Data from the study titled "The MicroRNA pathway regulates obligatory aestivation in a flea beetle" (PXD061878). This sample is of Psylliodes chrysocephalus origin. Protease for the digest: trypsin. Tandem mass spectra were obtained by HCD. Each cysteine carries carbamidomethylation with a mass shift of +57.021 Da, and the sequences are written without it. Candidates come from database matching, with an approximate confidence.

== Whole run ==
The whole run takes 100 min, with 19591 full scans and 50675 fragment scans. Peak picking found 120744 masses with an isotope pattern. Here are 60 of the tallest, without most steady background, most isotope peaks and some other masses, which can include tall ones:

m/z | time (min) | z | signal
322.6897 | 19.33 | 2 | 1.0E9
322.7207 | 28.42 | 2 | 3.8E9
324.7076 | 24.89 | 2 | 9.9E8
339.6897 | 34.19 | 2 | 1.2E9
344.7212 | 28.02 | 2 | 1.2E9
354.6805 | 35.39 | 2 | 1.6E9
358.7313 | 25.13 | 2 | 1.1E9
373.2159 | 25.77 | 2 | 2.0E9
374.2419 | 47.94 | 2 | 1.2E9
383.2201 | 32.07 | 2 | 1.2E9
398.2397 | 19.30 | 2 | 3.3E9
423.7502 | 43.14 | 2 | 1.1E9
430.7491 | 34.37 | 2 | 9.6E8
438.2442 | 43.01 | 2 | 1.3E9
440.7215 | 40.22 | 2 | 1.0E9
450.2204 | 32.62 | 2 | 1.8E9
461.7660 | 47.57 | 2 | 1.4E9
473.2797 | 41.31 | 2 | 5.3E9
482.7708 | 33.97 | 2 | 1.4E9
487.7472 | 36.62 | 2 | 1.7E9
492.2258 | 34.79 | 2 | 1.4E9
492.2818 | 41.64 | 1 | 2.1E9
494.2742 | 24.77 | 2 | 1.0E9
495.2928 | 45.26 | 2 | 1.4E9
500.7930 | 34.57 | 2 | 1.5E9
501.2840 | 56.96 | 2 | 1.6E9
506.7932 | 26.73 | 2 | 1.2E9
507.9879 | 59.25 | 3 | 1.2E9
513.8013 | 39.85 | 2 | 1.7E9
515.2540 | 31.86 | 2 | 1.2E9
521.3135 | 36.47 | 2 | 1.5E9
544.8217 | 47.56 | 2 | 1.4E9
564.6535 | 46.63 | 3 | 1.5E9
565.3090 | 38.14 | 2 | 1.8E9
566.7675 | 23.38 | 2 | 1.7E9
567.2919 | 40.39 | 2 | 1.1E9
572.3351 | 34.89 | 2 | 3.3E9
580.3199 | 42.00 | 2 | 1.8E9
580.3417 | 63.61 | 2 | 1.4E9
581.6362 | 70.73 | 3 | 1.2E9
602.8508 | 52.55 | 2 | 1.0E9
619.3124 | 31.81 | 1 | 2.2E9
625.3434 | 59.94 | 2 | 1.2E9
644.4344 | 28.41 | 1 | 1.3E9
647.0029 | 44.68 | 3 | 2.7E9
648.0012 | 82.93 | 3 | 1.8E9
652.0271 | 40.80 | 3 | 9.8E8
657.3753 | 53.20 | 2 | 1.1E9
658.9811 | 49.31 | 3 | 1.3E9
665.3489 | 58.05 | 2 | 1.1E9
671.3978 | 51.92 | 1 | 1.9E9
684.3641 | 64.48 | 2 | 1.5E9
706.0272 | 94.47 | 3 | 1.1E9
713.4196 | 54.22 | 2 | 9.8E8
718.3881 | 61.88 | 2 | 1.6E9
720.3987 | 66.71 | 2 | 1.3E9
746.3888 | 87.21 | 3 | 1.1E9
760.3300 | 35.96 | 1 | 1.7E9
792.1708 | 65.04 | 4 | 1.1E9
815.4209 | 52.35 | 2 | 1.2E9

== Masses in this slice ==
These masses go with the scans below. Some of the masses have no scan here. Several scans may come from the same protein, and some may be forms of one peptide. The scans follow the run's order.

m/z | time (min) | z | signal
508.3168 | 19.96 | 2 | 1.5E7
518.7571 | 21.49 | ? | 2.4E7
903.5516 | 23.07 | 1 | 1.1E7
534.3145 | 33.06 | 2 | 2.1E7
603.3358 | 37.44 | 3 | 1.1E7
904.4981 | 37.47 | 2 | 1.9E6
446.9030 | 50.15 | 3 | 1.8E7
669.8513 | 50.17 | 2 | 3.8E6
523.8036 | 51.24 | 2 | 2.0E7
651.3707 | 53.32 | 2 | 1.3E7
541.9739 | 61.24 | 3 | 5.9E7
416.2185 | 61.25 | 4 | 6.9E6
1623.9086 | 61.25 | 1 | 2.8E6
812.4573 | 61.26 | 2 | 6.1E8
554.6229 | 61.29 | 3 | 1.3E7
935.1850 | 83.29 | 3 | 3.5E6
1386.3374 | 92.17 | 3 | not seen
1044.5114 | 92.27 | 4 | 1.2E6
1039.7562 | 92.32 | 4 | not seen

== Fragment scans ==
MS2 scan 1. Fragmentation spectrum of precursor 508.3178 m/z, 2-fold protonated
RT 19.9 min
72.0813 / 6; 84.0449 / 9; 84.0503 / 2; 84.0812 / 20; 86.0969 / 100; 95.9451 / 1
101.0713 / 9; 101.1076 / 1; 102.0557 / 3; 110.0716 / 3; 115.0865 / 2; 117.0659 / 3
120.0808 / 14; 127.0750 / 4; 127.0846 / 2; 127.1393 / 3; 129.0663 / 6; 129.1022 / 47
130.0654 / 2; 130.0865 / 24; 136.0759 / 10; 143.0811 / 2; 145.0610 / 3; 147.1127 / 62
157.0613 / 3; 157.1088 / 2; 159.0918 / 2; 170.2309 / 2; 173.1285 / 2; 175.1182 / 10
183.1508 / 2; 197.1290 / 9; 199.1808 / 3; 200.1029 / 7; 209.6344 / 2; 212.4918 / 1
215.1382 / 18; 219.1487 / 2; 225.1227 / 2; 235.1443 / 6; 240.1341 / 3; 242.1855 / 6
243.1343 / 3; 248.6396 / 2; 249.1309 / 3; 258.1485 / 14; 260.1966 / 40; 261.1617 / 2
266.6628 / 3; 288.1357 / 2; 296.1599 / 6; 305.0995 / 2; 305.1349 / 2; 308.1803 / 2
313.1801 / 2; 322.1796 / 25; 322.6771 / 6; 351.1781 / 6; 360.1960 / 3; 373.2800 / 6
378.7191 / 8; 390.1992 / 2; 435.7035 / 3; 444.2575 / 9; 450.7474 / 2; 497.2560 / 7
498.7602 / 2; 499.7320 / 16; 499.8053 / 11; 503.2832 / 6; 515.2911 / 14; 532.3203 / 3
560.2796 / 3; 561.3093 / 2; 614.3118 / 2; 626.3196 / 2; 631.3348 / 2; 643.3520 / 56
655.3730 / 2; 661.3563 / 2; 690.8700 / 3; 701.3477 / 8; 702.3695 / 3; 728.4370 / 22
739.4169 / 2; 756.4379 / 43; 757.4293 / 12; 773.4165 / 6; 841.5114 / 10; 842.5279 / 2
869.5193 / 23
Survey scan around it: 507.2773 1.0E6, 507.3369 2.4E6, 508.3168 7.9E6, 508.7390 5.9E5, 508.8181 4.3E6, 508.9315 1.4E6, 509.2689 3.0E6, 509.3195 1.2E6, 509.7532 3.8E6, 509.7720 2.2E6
Fragment annotation:
  72.0813 immonium V
  84.0449 immonium Q-NH3
  84.0812 immonium K-NH3
  86.0969 immonium L/I
  101.0713 immonium Q
  101.1076 immonium K
  129.1022 y1-H2O
  130.0865 y1-NH3
  147.1127 y1
  200.1029 internal AQ
  242.1855 y2-H2O
  258.1485 b5++
  260.1966 y2
  322.1796 b6++
  373.2800 y3
  378.7191 b7++
  444.2575 b4
  499.8053 p-NH3++
  515.2911 b5
  626.3196 b6-NH3
  643.3520 b6
  728.4370 a7
  739.4169 b7-NH3
  756.4379 b7
  841.5114 y8-H2O
  869.5193 b8
Match: RSTVAQILK 0.70

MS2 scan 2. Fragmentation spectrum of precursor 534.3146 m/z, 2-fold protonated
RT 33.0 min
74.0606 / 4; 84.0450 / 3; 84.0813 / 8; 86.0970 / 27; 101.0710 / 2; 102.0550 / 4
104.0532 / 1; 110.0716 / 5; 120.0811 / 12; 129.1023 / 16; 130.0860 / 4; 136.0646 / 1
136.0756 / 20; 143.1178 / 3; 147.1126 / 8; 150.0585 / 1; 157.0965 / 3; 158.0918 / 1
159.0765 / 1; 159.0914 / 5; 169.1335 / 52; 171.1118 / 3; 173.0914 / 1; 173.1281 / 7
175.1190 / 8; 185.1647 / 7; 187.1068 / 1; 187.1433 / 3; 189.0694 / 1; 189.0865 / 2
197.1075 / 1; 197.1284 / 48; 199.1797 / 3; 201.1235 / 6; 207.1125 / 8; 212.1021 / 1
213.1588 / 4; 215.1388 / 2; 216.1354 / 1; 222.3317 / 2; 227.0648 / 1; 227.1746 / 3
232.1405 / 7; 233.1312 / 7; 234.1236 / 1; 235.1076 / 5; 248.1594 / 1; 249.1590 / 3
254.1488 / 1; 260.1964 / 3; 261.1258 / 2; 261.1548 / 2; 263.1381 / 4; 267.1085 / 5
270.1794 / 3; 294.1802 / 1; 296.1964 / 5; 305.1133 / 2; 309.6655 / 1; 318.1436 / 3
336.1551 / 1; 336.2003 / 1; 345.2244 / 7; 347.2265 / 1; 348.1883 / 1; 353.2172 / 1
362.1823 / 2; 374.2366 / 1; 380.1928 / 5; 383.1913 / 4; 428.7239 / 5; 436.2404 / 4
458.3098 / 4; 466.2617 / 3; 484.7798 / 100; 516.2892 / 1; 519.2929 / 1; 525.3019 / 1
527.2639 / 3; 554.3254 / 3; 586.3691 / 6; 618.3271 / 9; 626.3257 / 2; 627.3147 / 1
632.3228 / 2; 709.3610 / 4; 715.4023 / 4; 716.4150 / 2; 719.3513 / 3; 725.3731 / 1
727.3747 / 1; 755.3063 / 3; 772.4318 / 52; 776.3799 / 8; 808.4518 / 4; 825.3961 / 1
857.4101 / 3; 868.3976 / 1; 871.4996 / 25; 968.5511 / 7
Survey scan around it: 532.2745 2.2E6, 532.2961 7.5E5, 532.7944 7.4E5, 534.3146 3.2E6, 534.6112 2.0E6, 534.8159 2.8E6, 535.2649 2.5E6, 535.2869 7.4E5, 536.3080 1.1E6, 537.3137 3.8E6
Fragment annotation:
  84.0450 immonium E-H2O
  86.0970 immonium L/I
  101.0710 immonium Q
  102.0550 immonium E
  129.1023 internal VG-CO
  143.1178 internal LG-CO
  157.0965 internal VG
  158.0918 y1-NH3
  169.1335 a2
  171.1118 internal LG
  175.1190 y1
  197.1284 b2
  199.1797 internal IL-CO
  227.1746 internal IL
  232.1405 y2
  254.1488 internal PVG
  296.1964 b3
  345.2244 y3
  353.2172 b4
  383.1913 internal PVGE
  458.3098 y4
  484.7798 y9++
  586.3691 y5
  772.4318 y7
  871.4996 y8
  968.5511 y9
Match: VPVGEQILGR 0.99

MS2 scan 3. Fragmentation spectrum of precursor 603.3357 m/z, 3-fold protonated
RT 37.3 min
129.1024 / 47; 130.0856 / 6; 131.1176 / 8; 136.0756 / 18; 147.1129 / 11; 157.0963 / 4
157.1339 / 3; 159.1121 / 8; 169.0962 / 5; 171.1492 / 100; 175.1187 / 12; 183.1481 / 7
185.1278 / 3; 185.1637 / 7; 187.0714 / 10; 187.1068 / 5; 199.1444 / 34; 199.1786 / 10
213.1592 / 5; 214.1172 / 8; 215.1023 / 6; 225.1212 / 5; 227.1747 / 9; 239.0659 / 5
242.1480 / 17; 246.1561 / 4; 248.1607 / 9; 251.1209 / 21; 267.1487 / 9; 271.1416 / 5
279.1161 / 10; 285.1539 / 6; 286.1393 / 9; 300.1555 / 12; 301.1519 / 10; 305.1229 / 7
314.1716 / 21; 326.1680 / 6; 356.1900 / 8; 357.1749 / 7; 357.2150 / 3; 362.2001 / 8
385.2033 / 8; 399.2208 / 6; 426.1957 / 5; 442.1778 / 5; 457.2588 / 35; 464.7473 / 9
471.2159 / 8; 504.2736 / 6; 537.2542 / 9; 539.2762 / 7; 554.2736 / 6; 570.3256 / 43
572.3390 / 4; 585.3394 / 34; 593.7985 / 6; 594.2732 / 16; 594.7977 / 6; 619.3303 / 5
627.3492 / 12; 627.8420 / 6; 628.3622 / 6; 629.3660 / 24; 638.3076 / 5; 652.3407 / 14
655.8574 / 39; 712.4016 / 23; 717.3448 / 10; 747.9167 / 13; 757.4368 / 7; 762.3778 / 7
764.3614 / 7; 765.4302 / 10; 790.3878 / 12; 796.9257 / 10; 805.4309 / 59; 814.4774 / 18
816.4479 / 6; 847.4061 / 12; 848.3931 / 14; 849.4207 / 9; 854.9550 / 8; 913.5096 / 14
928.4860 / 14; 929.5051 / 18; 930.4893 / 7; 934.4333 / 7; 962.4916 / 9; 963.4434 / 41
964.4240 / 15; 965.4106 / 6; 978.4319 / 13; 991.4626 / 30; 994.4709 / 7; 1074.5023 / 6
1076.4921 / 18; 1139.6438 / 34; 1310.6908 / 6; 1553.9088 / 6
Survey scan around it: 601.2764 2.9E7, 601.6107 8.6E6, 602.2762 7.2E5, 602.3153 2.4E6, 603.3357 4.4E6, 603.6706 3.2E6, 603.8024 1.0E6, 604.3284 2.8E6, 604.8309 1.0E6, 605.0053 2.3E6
Fragment annotation:
  129.1024 y1-H2O
  130.0856 y1-NH3
  147.1129 y1
  171.1492 a2
  199.1444 b2
  242.1480 internal ALG
  248.1607 y2
  285.1539 internal LGN
  286.1393 internal VDA
  300.1555 internal DAL
  301.1519 internal DGK
  314.1716 b3
  356.1900 internal ALGN
  357.1749 internal DALG
  362.2001 y3
  399.2208 internal VDAL
  570.3256 y11++
  572.3390 y5
  627.3492 y12++
  629.3660 y6
  655.8574 y13++
  712.4016 y14++
  747.9167 y15++
  796.9257 y16-NH3++
  805.4309 y16++
  814.4774 y8
  929.5051 y9
  1139.6438 y11
Match: VVDALGNPIDGKGPLNTK 0.99

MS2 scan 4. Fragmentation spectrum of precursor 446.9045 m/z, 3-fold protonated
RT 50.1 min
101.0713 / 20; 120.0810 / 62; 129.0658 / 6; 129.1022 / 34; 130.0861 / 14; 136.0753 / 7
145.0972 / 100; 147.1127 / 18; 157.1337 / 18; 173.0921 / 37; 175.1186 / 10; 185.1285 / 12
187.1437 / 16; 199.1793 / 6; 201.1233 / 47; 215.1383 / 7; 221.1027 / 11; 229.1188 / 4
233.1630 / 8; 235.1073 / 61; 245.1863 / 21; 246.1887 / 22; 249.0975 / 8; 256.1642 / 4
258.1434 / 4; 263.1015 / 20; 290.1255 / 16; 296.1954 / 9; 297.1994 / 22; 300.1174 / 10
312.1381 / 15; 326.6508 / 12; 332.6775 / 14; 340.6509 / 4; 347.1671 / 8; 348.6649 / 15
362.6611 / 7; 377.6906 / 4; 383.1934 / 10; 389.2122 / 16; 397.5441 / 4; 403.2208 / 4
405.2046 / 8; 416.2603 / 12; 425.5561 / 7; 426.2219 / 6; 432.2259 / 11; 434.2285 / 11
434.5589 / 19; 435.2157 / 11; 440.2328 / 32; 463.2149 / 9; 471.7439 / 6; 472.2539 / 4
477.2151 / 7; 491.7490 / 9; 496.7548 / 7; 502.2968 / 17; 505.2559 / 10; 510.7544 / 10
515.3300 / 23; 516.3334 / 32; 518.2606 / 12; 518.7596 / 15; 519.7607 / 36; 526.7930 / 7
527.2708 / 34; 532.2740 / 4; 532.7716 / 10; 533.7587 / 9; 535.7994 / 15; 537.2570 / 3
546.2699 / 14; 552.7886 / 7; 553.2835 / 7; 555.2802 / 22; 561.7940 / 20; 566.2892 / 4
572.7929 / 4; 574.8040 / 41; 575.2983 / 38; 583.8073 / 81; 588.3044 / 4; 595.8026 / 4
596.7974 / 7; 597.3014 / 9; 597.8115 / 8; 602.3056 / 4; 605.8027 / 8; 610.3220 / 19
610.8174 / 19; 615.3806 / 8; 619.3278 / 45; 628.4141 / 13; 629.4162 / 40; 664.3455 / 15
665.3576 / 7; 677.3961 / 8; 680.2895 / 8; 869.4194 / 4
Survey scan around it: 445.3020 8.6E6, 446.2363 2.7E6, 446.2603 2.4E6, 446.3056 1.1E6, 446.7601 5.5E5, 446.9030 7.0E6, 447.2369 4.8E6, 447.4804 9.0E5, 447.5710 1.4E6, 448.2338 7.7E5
Fragment annotation:
  101.0713 immonium Q
  129.1022 y1-H2O
  130.0861 y1-NH3
  145.0972 a2
  147.1127 y1
  173.0921 b2
  256.1642 internal ALA
  258.1434 y2-NH3
  389.2122 y3
  435.2157 y7++
  491.7490 y8++
  502.2968 y4
  518.2606 y9-H2O++
  518.7596 y9-NH3++
  527.2708 y9++
  574.8040 y10-H2O++
  575.2983 y10-NH3++
  583.8073 y10++
  610.3220 y11-H2O++
  610.8174 y11-NH3++
  615.3806 y5
  619.3278 y11++
  869.4194 y7
Match: TALAIDTIINQK + a potassium ion in place of a proton (+37.956 Da) (site open) 0.90

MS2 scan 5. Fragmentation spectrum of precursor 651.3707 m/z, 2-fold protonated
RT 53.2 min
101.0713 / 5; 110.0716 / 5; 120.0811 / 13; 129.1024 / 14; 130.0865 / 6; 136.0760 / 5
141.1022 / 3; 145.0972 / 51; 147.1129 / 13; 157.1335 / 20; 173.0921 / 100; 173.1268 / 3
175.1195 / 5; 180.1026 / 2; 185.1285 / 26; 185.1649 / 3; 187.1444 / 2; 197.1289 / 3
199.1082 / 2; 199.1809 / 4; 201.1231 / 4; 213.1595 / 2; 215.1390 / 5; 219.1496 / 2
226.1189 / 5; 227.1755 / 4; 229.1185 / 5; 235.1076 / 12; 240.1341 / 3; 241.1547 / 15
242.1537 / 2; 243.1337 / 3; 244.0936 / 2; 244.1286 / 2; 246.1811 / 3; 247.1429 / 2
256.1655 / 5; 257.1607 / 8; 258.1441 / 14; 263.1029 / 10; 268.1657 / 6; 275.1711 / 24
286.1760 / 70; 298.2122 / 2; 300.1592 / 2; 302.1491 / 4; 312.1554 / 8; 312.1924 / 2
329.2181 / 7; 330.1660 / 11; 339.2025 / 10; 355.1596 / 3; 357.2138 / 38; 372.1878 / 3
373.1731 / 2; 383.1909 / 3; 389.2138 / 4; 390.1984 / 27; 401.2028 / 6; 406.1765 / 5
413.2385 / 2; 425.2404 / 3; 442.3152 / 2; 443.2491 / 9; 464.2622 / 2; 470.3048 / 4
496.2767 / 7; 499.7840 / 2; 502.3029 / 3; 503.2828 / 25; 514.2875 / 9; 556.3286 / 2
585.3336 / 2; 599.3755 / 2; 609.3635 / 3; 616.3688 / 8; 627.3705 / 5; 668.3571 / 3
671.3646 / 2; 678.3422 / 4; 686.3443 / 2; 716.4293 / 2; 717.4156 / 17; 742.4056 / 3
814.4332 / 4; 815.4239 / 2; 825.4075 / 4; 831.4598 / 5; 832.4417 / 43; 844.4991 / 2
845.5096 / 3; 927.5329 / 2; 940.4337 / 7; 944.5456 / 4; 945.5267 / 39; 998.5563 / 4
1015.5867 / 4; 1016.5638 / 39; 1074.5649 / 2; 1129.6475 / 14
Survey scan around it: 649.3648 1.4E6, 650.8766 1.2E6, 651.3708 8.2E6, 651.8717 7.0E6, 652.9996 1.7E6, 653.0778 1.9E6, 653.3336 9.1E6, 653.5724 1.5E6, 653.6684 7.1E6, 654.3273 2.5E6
Relative to scan 4, the neutral mass is about 36.96 Da lighter. The peaks in common include that scan's b2 and y1. Moved by the same mass: that scan's y7 to 832.4417.
Fragment annotation:
  101.0713 immonium Q
  129.1024 y1-H2O
  130.0865 y1-NH3
  145.0972 a2
  147.1129 y1
  157.1335 internal AL-CO
  173.0921 b2
  185.1285 internal AL
  187.1444 internal TI-CO
  197.1289 internal TI-H2O
  199.1809 internal II-CO
  201.1231 internal ID-CO
  215.1390 internal TI
  227.1755 internal II
  229.1185 internal ID
  244.0936 internal N(deam)Q
  256.1655 internal ALA
  257.1607 y2-H2O
  258.1441 y2-NH3
  268.1657 b3-H2O
  275.1711 y2
  286.1760 b3
  298.2122 internal LAI
  312.1554 internal IDT-H2O
  329.2181 a4
  330.1660 internal IDT
  339.2025 b4-H2O
  357.2138 b4
  372.1878 y3-H2O
  373.1731 y3-NH3
  390.1984 y3
  401.2028 internal AIDT
  413.2385 internal LAID
  443.2491 internal IDTI
  464.2622 y8-H2O++
  499.7840 y9-H2O++
  503.2828 y4
  616.3688 y5
  668.3571 b7-H2O
  717.4156 y6
  814.4332 y7-H2O
  832.4417 y7
  945.5267 y8
  998.5563 y9-H2O
  1016.5638 y9
  1129.6475 y10
Match: TALAIDTIIN(deam)QK 0.99

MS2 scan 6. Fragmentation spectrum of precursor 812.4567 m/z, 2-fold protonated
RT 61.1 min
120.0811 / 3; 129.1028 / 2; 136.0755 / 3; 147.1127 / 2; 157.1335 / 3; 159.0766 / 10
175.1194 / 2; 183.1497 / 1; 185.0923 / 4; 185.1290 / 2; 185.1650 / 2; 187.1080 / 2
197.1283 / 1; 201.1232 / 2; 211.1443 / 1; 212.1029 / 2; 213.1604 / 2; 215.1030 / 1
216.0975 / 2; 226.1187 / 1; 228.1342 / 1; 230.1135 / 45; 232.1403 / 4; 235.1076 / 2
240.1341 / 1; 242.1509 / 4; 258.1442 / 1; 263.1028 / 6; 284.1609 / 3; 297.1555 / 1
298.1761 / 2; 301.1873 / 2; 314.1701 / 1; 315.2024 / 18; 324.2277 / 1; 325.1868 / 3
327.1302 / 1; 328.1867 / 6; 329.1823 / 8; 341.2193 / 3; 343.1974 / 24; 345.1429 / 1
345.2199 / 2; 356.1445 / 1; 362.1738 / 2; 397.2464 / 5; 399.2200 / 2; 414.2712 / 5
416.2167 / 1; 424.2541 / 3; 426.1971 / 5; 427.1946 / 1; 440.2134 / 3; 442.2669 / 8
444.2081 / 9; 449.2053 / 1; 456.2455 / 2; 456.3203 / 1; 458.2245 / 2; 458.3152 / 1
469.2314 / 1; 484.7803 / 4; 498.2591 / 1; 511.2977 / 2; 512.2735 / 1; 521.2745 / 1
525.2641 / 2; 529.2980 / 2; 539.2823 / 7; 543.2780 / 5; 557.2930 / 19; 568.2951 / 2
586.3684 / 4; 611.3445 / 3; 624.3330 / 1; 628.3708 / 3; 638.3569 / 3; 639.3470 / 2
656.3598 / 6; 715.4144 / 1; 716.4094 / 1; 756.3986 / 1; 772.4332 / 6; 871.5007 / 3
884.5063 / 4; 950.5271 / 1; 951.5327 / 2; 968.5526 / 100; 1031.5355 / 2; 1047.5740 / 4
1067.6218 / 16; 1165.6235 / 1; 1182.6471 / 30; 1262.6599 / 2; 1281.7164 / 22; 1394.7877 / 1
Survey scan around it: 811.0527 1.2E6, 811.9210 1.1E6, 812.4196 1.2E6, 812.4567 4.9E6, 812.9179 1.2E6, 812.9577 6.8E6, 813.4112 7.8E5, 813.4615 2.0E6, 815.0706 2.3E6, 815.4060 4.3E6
Compared with scan 2, the neutral mass is about 556.28 Da heavier. Shared peaks include that scan's y1, y2, y5, y7, y8, y9 and y9++.
Fragment annotation:
  157.1335 internal AI-CO
  159.0766 b2
  175.1194 y1
  185.1290 internal AI
  185.1650 internal IV-CO
  187.1080 internal VD-CO
  197.1283 internal VP
  212.1029 b3-H2O
  213.1604 internal IV
  215.1030 internal VD
  230.1135 b3
  232.1403 y2
  242.1509 internal QI
  314.1701 internal VDV
  315.2024 a4
  325.1868 b4-H2O
  328.1867 internal IVD
  341.2193 internal GAIV
  343.1974 b4
  414.2712 a5
  424.2541 b5-H2O
  442.2669 b5
  484.7803 y9++
  529.2980 a6
  539.2823 b6-H2O
  557.2930 b6
  586.3684 y5
  624.3330 internal PVGEQI
  628.3708 a7
  638.3569 b7-H2O
  656.3598 b7
  715.4144 y6
  772.4332 y7
  871.5007 y8
  951.5327 y9-NH3
  968.5526 y9
  1067.6218 y10
  1165.6235 y11-NH3
  1182.6471 y11
  1262.6599 b13-NH3
  1281.7164 y12
Match: TGAIVDVPVGEQILGR 0.99

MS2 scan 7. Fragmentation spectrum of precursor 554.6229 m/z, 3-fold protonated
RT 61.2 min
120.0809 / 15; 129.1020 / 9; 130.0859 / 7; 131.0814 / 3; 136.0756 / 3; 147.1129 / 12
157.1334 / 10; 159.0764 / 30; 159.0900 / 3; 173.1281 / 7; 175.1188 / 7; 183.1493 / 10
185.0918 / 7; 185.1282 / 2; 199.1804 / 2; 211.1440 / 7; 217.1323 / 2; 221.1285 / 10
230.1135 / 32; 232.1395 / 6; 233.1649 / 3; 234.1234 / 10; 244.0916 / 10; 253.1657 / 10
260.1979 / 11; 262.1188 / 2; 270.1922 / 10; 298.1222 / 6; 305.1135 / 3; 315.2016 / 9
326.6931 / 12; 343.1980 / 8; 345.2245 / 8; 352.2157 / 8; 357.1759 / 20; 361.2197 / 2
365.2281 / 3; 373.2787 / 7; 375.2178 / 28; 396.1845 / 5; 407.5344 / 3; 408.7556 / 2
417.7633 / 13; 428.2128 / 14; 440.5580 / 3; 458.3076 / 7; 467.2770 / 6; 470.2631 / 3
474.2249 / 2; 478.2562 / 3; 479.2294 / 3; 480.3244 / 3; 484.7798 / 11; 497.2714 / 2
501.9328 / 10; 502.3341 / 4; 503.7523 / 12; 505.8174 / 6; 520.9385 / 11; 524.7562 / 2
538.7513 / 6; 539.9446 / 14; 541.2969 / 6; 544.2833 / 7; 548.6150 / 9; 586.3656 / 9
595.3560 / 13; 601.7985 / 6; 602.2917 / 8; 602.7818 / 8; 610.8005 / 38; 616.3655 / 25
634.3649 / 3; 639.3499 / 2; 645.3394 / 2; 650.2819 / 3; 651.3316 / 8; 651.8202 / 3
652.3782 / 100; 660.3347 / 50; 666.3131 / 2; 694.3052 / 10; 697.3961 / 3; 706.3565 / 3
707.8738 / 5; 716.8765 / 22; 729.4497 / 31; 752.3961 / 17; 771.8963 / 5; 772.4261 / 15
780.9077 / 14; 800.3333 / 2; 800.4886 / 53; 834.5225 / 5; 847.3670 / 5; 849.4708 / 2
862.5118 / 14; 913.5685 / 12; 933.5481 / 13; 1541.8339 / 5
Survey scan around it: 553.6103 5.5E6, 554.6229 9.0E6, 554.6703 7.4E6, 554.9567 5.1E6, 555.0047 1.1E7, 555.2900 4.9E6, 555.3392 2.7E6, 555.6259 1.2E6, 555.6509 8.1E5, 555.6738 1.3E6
Compared with scan 6, the neutral mass is about 37.95 Da heavier. The peaks in common include scan 6's b2, b3, b4, y1, y2, y5, y7 and y9++. Moved by the same mass: that scan's b7 to 694.3052.
Fragment annotation:
  131.0814 a2
  159.0764 b2
  175.1188 y1
  230.1135 b3
  232.1395 y2
  315.2016 a4
  343.1980 b4
  345.2245 y3
  428.2128 internal GEQI
  458.3076 y4
  478.2562 y13+++
  484.7798 y9++
  501.9328 y14+++
  520.9385 y15+++
  548.6150 p-H2O+++
  586.3656 y5
  601.7985 y11-H2O++
  602.2917 y11-NH3++
  610.8005 y11++
  651.3316 y12-H2O++
  651.8202 y12-NH3++
  660.3347 y12++
  666.3131 a7
  694.3052 b7
  697.3961 y6-H2O
  707.8738 y13-H2O++
  716.8765 y13++
  752.3961 y14++
  771.8963 y15-H2O++
  772.4261 y7
  780.9077 y15++
Match: TGAIVDVPVGEQILGR plus a calcium ion in place of two protons (+37.947 Da), site not determined 0.90

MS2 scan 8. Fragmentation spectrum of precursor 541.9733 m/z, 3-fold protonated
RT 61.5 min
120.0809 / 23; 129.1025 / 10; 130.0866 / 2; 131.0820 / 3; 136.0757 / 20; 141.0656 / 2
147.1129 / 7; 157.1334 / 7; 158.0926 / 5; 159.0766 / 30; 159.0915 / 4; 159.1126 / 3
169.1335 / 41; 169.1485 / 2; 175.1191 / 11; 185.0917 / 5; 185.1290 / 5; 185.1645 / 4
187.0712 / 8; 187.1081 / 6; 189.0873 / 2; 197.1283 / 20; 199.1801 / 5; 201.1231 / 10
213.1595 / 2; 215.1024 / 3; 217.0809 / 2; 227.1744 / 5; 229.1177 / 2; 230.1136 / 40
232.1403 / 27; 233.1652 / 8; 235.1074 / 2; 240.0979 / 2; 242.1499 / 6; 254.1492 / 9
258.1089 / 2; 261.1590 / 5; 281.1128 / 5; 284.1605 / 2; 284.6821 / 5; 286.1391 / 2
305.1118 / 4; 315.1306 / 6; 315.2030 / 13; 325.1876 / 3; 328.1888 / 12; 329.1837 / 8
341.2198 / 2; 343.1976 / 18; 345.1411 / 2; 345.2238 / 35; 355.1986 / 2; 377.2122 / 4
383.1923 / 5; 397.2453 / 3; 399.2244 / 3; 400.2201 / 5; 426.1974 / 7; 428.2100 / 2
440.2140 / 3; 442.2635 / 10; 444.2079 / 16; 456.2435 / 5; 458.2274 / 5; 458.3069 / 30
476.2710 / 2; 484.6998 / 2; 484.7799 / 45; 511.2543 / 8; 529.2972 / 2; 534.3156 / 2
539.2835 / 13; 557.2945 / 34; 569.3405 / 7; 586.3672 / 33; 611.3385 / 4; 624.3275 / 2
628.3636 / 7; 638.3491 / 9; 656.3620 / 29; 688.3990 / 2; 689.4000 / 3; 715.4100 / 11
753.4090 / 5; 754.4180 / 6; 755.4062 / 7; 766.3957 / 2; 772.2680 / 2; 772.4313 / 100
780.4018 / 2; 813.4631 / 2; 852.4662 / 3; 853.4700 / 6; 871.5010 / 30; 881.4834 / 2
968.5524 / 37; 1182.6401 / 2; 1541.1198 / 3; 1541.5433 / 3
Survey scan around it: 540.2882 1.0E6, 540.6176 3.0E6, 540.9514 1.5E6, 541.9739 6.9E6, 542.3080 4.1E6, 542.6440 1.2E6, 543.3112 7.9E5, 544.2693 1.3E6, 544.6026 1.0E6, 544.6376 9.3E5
Same neutral mass as scan 6, at another charge and at about the same time. Recurring here: scan 6's y2, y5, y6, y7, y8, y9, y9++ and y11.
Fragment annotation:
  131.0820 a2
  141.0656 b2-H2O
  157.1334 internal AI-CO
  158.0926 y1-NH3
  159.0766 b2
  169.1335 internal VP-CO
  175.1191 y1
  185.1290 internal AI
  185.1645 internal IV-CO
  187.0712 internal GE
  187.1081 internal VD-CO
  197.1283 internal VP
  199.1801 internal IL-CO
  213.1595 internal IV
  215.1024 internal VD
  227.1744 internal IL
  230.1136 b3
  232.1403 y2
  240.0979 internal EQ-H2O
  242.1499 internal QI
  254.1492 internal PVG
  258.1089 internal EQ
  286.1391 internal VGE
  315.1306 internal GEQ
  315.2030 a4
  325.1876 b4-H2O
  328.1888 internal IVD
  341.2198 internal GAIV
  343.1976 b4
  345.2238 y3
  383.1923 internal PVGE
  399.2244 internal AIVD
  442.2635 b5
  458.3069 y4
  476.2710 y9-NH3++
  484.7799 y9++
  511.2543 internal PVGEQ
  529.2972 a6
  534.3156 y10++
  539.2835 b6-H2O
  557.2945 b6
  569.3405 y5-NH3
  586.3672 y5
  628.3636 a7
  638.3491 b7-H2O
  656.3620 b7
  715.4100 y6
  753.4090 b8
  754.4180 y7-H2O
  755.4062 y7-NH3
  772.4313 y7
  871.5010 y8
  968.5524 y9
  1182.6401 y11
Match: TGAIVDVPVGEQILGR 0.99

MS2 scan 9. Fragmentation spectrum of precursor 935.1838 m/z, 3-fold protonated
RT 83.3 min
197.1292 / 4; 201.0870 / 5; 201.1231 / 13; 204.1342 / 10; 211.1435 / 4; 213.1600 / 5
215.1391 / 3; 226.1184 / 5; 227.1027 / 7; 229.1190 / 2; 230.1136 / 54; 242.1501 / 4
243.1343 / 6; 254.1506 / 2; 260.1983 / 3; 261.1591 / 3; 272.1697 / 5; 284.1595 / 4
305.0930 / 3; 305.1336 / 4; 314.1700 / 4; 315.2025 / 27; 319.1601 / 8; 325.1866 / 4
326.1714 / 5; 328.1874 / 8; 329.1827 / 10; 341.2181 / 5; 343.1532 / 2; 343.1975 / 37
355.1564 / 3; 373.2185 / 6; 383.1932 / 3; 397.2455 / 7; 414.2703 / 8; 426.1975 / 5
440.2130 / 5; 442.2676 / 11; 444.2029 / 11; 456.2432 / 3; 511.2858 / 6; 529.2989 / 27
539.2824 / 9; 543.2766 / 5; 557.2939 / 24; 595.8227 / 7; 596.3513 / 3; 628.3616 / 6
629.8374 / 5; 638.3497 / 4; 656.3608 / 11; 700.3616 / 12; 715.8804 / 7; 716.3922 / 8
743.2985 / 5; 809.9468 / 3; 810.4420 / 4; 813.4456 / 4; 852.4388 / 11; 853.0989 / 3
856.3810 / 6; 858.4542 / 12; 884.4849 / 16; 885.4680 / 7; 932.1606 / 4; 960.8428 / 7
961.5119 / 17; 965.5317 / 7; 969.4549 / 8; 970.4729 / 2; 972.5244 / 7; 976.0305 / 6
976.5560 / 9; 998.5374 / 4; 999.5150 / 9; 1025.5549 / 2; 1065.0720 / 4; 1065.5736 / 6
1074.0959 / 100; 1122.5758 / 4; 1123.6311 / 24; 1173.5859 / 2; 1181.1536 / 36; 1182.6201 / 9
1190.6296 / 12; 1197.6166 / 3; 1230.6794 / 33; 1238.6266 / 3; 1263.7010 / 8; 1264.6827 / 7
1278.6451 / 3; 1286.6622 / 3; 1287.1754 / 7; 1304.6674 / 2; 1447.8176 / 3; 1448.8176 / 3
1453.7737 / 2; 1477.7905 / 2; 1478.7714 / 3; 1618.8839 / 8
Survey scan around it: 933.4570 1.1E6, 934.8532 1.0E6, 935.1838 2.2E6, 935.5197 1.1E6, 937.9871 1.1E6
Fragment annotation:
  197.1292 internal VP
  201.1231 internal ID-CO
  204.1342 y2
  211.1435 internal PI
  213.1600 internal IV
  229.1190 internal ID
  230.1136 b3
  242.1501 internal QI
  254.1506 internal PVG
  314.1700 internal VDV
  315.2025 a4
  319.1601 y3
  325.1866 b4-H2O
  326.1714 internal PID
  328.1874 internal IVD
  341.2181 internal GAIV
  343.1975 b4
  383.1932 internal PVGE
  414.2703 a5
  440.2130 internal NPID
  442.2676 b5
  511.2858 y5-H2O
  529.2989 y5
  539.2824 b6-H2O
  557.2939 b6
  638.3497 b7-H2O
  656.3608 b7
  700.3616 y7
  813.4456 y8
  884.4849 y9
  976.0305 y19++
  999.5150 y10
  1065.5736 y21-NH3++
  1074.0959 y21++
  1123.6311 y22++
  1181.1536 y23++
  1230.6794 y24++
Match: TGAIVDVPVGEQILGRVVDALGNPIDGK picked at isotope +1 0.99

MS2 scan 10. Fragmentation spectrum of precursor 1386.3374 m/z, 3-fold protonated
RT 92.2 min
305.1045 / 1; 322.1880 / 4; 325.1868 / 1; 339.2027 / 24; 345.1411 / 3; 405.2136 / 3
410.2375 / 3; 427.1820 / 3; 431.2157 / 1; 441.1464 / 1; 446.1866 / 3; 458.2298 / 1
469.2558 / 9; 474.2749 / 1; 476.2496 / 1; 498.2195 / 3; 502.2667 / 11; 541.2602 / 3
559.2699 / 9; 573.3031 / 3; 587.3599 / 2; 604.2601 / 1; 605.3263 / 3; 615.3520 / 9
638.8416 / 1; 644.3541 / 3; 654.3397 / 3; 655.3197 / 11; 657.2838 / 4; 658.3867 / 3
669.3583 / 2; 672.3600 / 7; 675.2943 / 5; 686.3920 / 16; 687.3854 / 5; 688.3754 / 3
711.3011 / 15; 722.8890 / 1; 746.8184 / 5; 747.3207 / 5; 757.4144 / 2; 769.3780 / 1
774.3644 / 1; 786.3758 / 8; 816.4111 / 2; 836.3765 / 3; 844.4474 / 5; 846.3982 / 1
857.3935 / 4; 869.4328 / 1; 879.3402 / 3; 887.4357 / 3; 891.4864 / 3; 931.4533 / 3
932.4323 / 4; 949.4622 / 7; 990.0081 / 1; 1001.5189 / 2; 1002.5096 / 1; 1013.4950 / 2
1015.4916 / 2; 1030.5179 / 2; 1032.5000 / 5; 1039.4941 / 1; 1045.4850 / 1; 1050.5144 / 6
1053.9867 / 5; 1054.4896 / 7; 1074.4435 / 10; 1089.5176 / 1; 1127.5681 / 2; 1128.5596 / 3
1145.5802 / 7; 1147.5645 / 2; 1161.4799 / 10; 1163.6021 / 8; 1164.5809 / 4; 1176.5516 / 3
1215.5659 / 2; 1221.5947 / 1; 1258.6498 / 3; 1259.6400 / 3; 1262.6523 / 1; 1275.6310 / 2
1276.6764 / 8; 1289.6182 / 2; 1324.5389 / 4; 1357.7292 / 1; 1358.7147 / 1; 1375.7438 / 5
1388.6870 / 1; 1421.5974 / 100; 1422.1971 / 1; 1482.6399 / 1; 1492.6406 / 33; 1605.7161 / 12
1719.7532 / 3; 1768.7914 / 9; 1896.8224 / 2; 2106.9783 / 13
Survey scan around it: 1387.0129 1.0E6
Fragment annotation:
  322.1880 y2
  339.2027 internal PLQ
  345.1411 internal DTGA
  405.2136 internal LQY
  410.2375 internal APLQ
  431.2157 b4
  469.2558 y3
  476.2496 internal QYLA
  502.2667 internal PLQY
  541.2602 b6-H2O
  559.2699 b6
  615.3520 internal PLQYL
  654.3397 b7-H2O
  655.3197 y5
  672.3600 b7
  686.3920 internal PLQYLA
  711.3011 y12++
  746.8184 y13++
  747.3207 y13++ iso1
  769.3780 b8-NH3
  786.3758 y6
  857.3935 y7
  931.4533 b9-H2O
  932.4323 b9-NH3
  949.4622 b9
  1032.5000 b10-H2O
  1045.4850 y18-NH3++
  1050.5144 b10
  1053.9867 y18++
  1054.4896 y18++ iso1
  1074.4435 y9
  1089.5176 y19++
  1145.5802 b11-H2O
  1161.4799 y10
  1163.6021 b11
  1258.6498 b12-H2O
  1259.6400 b12-NH3
  1276.6764 b12
  1324.5389 y11
  1357.7292 b13-H2O
  1358.7147 b13-NH3
  1375.7438 b13
  1421.5974 y12
  1492.6406 y13
  1605.7161 y14
  1768.7914 y15
  1896.8224 y16
  2106.9783 y18
Match: LTDTGAINYTIIVSATASDAAPLQYLAPYSGCAMGEFFR picked at isotope +1 0.99

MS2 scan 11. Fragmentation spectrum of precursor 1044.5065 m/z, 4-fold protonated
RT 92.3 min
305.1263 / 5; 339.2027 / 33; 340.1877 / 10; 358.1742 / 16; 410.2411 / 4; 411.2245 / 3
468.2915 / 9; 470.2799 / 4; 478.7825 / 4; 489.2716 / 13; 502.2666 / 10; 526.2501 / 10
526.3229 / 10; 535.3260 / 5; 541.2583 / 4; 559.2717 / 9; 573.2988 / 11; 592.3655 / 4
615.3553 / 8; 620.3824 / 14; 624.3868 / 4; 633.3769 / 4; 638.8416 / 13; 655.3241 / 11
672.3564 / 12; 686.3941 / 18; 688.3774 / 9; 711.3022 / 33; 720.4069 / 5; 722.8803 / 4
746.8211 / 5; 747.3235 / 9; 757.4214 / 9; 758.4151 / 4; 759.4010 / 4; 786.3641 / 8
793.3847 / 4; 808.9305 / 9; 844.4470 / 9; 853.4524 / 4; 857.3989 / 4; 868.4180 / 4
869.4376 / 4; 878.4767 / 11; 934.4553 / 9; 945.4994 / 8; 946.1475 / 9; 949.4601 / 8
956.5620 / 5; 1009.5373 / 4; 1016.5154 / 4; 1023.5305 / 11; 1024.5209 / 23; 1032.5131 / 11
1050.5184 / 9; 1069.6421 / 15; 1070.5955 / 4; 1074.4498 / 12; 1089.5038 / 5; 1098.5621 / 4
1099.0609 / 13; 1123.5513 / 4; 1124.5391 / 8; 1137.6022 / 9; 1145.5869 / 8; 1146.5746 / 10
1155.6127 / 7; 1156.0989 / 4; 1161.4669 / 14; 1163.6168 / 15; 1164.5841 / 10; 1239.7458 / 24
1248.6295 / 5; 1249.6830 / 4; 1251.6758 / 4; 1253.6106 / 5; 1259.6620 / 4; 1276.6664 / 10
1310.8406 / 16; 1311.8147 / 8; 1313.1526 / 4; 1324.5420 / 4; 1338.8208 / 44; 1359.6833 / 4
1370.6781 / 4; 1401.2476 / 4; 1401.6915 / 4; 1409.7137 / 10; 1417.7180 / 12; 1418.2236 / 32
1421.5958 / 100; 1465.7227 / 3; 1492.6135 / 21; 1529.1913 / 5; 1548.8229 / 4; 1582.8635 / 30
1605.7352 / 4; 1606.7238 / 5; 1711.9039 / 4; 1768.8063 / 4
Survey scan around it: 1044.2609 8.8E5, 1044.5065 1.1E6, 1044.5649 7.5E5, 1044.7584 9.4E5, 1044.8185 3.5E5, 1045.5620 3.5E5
Fragment annotation:
  541.2583 b6-H2O
  559.2717 b6
  655.3241 y5
  672.3564 b7
  711.3022 y12++
  746.8211 y13++
  747.3235 y13++ iso1
  786.3641 y6
  857.3989 y7
  949.4601 b9
  1032.5131 b10-H2O
  1050.5184 b10
  1074.4498 y9
  1145.5869 b11-H2O
  1146.5746 b11-NH3
  1161.4669 y10
  1163.6168 b11
  1259.6620 b12-NH3
  1276.6664 b12
  1324.5420 y11
  1421.5958 y12
  1492.6135 y13
  1605.7352 y14
  1768.8063 y15
Match: LTDTGAINYTIIVSATASDAAP(ox)LQYLAPYSGCAMGEFFR picked at isotope +3 0.80

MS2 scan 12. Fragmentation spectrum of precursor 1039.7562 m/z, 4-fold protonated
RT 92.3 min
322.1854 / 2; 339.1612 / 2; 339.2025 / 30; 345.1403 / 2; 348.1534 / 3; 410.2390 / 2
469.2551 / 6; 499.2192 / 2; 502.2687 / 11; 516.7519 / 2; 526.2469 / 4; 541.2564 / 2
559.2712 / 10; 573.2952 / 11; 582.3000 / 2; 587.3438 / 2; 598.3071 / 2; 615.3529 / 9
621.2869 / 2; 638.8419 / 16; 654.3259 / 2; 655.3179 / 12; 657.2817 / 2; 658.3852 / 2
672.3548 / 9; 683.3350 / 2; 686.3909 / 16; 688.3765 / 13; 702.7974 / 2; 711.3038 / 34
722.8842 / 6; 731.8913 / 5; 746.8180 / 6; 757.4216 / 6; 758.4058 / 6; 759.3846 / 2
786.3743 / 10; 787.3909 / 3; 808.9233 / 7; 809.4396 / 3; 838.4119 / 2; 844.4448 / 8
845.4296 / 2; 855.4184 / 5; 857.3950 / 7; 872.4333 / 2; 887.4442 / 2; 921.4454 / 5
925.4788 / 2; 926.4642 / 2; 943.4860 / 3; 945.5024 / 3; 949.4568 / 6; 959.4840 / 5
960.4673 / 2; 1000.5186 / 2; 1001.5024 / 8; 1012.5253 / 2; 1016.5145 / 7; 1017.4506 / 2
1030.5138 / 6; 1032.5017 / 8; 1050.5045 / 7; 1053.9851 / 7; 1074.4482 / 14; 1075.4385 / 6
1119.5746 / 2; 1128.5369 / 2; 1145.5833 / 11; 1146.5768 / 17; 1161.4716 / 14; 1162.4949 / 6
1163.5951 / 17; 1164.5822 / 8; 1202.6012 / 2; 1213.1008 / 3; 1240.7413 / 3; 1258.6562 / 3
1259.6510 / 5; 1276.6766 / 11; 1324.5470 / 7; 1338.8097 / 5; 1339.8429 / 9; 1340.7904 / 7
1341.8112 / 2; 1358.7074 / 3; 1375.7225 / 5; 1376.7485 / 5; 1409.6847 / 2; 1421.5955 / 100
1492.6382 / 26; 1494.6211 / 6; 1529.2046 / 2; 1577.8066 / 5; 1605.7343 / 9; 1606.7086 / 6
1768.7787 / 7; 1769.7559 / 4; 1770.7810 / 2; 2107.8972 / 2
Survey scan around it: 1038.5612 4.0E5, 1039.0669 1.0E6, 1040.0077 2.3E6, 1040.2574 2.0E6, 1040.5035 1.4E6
Fragment annotation:
  322.1854 y2
  339.2025 internal PLQ
  345.1403 internal DTGA
  348.1534 internal PYS
  410.2390 internal APLQ
  469.2551 y3
  502.2687 internal PLQY
  541.2564 b6-H2O
  559.2712 b6
  598.3071 y4
  615.3529 internal PLQYL
  655.3179 y5
  672.3548 b7
  686.3909 internal PLQYLA
  702.7974 y12-NH3++
  711.3038 y12++
  746.8180 y13++
  786.3743 y6
  857.3950 y7
  949.4568 b9
  1032.5017 b10-H2O
  1050.5045 b10
  1053.9851 y18++
  1074.4482 y9
  1145.5833 b11-H2O
  1146.5768 b11-NH3
  1161.4716 y10
  1163.5951 b11
  1258.6562 b12-H2O
  1259.6510 b12-NH3
  1276.6766 b12
  1324.5470 y11
  1358.7074 b13-NH3
  1375.7225 b13
  1421.5955 y12
  1492.6382 y13
  1605.7343 y14
  1768.7787 y15
Match: LTDTGAINYTIIVSATASDAAPLQYLAPYSGCAMGEFFR 0.99

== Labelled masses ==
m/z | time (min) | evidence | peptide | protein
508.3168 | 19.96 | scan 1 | RSTVAQILK (uncertain) | ATP synthase subunit alpha (A0A9P0DC57), if the peptide is right
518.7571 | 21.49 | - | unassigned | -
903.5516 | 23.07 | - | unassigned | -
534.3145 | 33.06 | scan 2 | VPVGEQILGR | ATP synthase subunit alpha (A0A9P0DC57)
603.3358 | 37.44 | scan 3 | VVDALGNPIDGKGPLNTK | ATP synthase subunit alpha (A0A9P0DC57)
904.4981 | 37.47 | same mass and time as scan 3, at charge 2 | VVDALGNPIDGKGPLNTK | ATP synthase subunit alpha (A0A9P0DC57)
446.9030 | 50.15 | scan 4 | TALAIDTIINQK plus a potassium ion in place of a proton (+37.956 Da), site not determined | ATP synthase subunit alpha (A0A9P0DC57)
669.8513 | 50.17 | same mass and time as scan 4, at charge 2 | TALAIDTIINQK + a potassium ion in place of a proton (+37.956 Da) (site open) | ATP synthase subunit alpha (A0A9P0DC57)
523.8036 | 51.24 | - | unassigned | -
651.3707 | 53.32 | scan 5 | TALAIDTIIN(deam)QK | ATP synthase subunit alpha (A0A9P0DC57)
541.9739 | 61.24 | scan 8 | TGAIVDVPVGEQILGR | ATP synthase subunit alpha (A0A9P0DC57)
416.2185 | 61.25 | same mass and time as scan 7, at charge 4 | TGAIVDVPVGEQILGR plus a calcium ion in place of two protons (+37.947 Da), site not determined | ATP synthase subunit alpha (A0A9P0DC57)
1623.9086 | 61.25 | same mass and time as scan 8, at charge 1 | TGAIVDVPVGEQILGR | ATP synthase subunit alpha (A0A9P0DC57)
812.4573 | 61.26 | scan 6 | TGAIVDVPVGEQILGR | ATP synthase subunit alpha (A0A9P0DC57)
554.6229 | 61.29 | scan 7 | TGAIVDVPVGEQILGR with a calcium ion in place of two protons (+37.947 Da); the site is not settled | ATP synthase subunit alpha (A0A9P0DC57)
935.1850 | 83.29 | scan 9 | TGAIVDVPVGEQILGRVVDALGNPIDGK picked at isotope +1 | ATP synthase subunit alpha (A0A9P0DC57)
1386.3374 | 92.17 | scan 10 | LTDTGAINYTIIVSATASDAAPLQYLAPYSGCAMGEFFR picked at isotope +1 | ATP synthase subunit alpha (A0A9P0DC57)
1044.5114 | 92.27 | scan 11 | LTDTGAINYTIIVSATASDAAP(ox)LQYLAPYSGCAMGEFFR picked at isotope +3 (uncertain) | ATP synthase subunit alpha (A0A9P0DC57), if the peptide is right
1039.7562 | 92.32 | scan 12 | LTDTGAINYTIIVSATASDAAPLQYLAPYSGCAMGEFFR | ATP synthase subunit alpha (A0A9P0DC57)

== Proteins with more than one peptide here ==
- Scans 2, 3, 4, 5, 6, 7, 8, 9, 10 and 12: 6 peptides of ATP synthase subunit alpha (PSYICH_LOCUS15136, A0A9P0DC57). These scans cover residues 132-165, 217-228 and 261-299 of its 551 residues. Scans 1 and 11 may belong here too.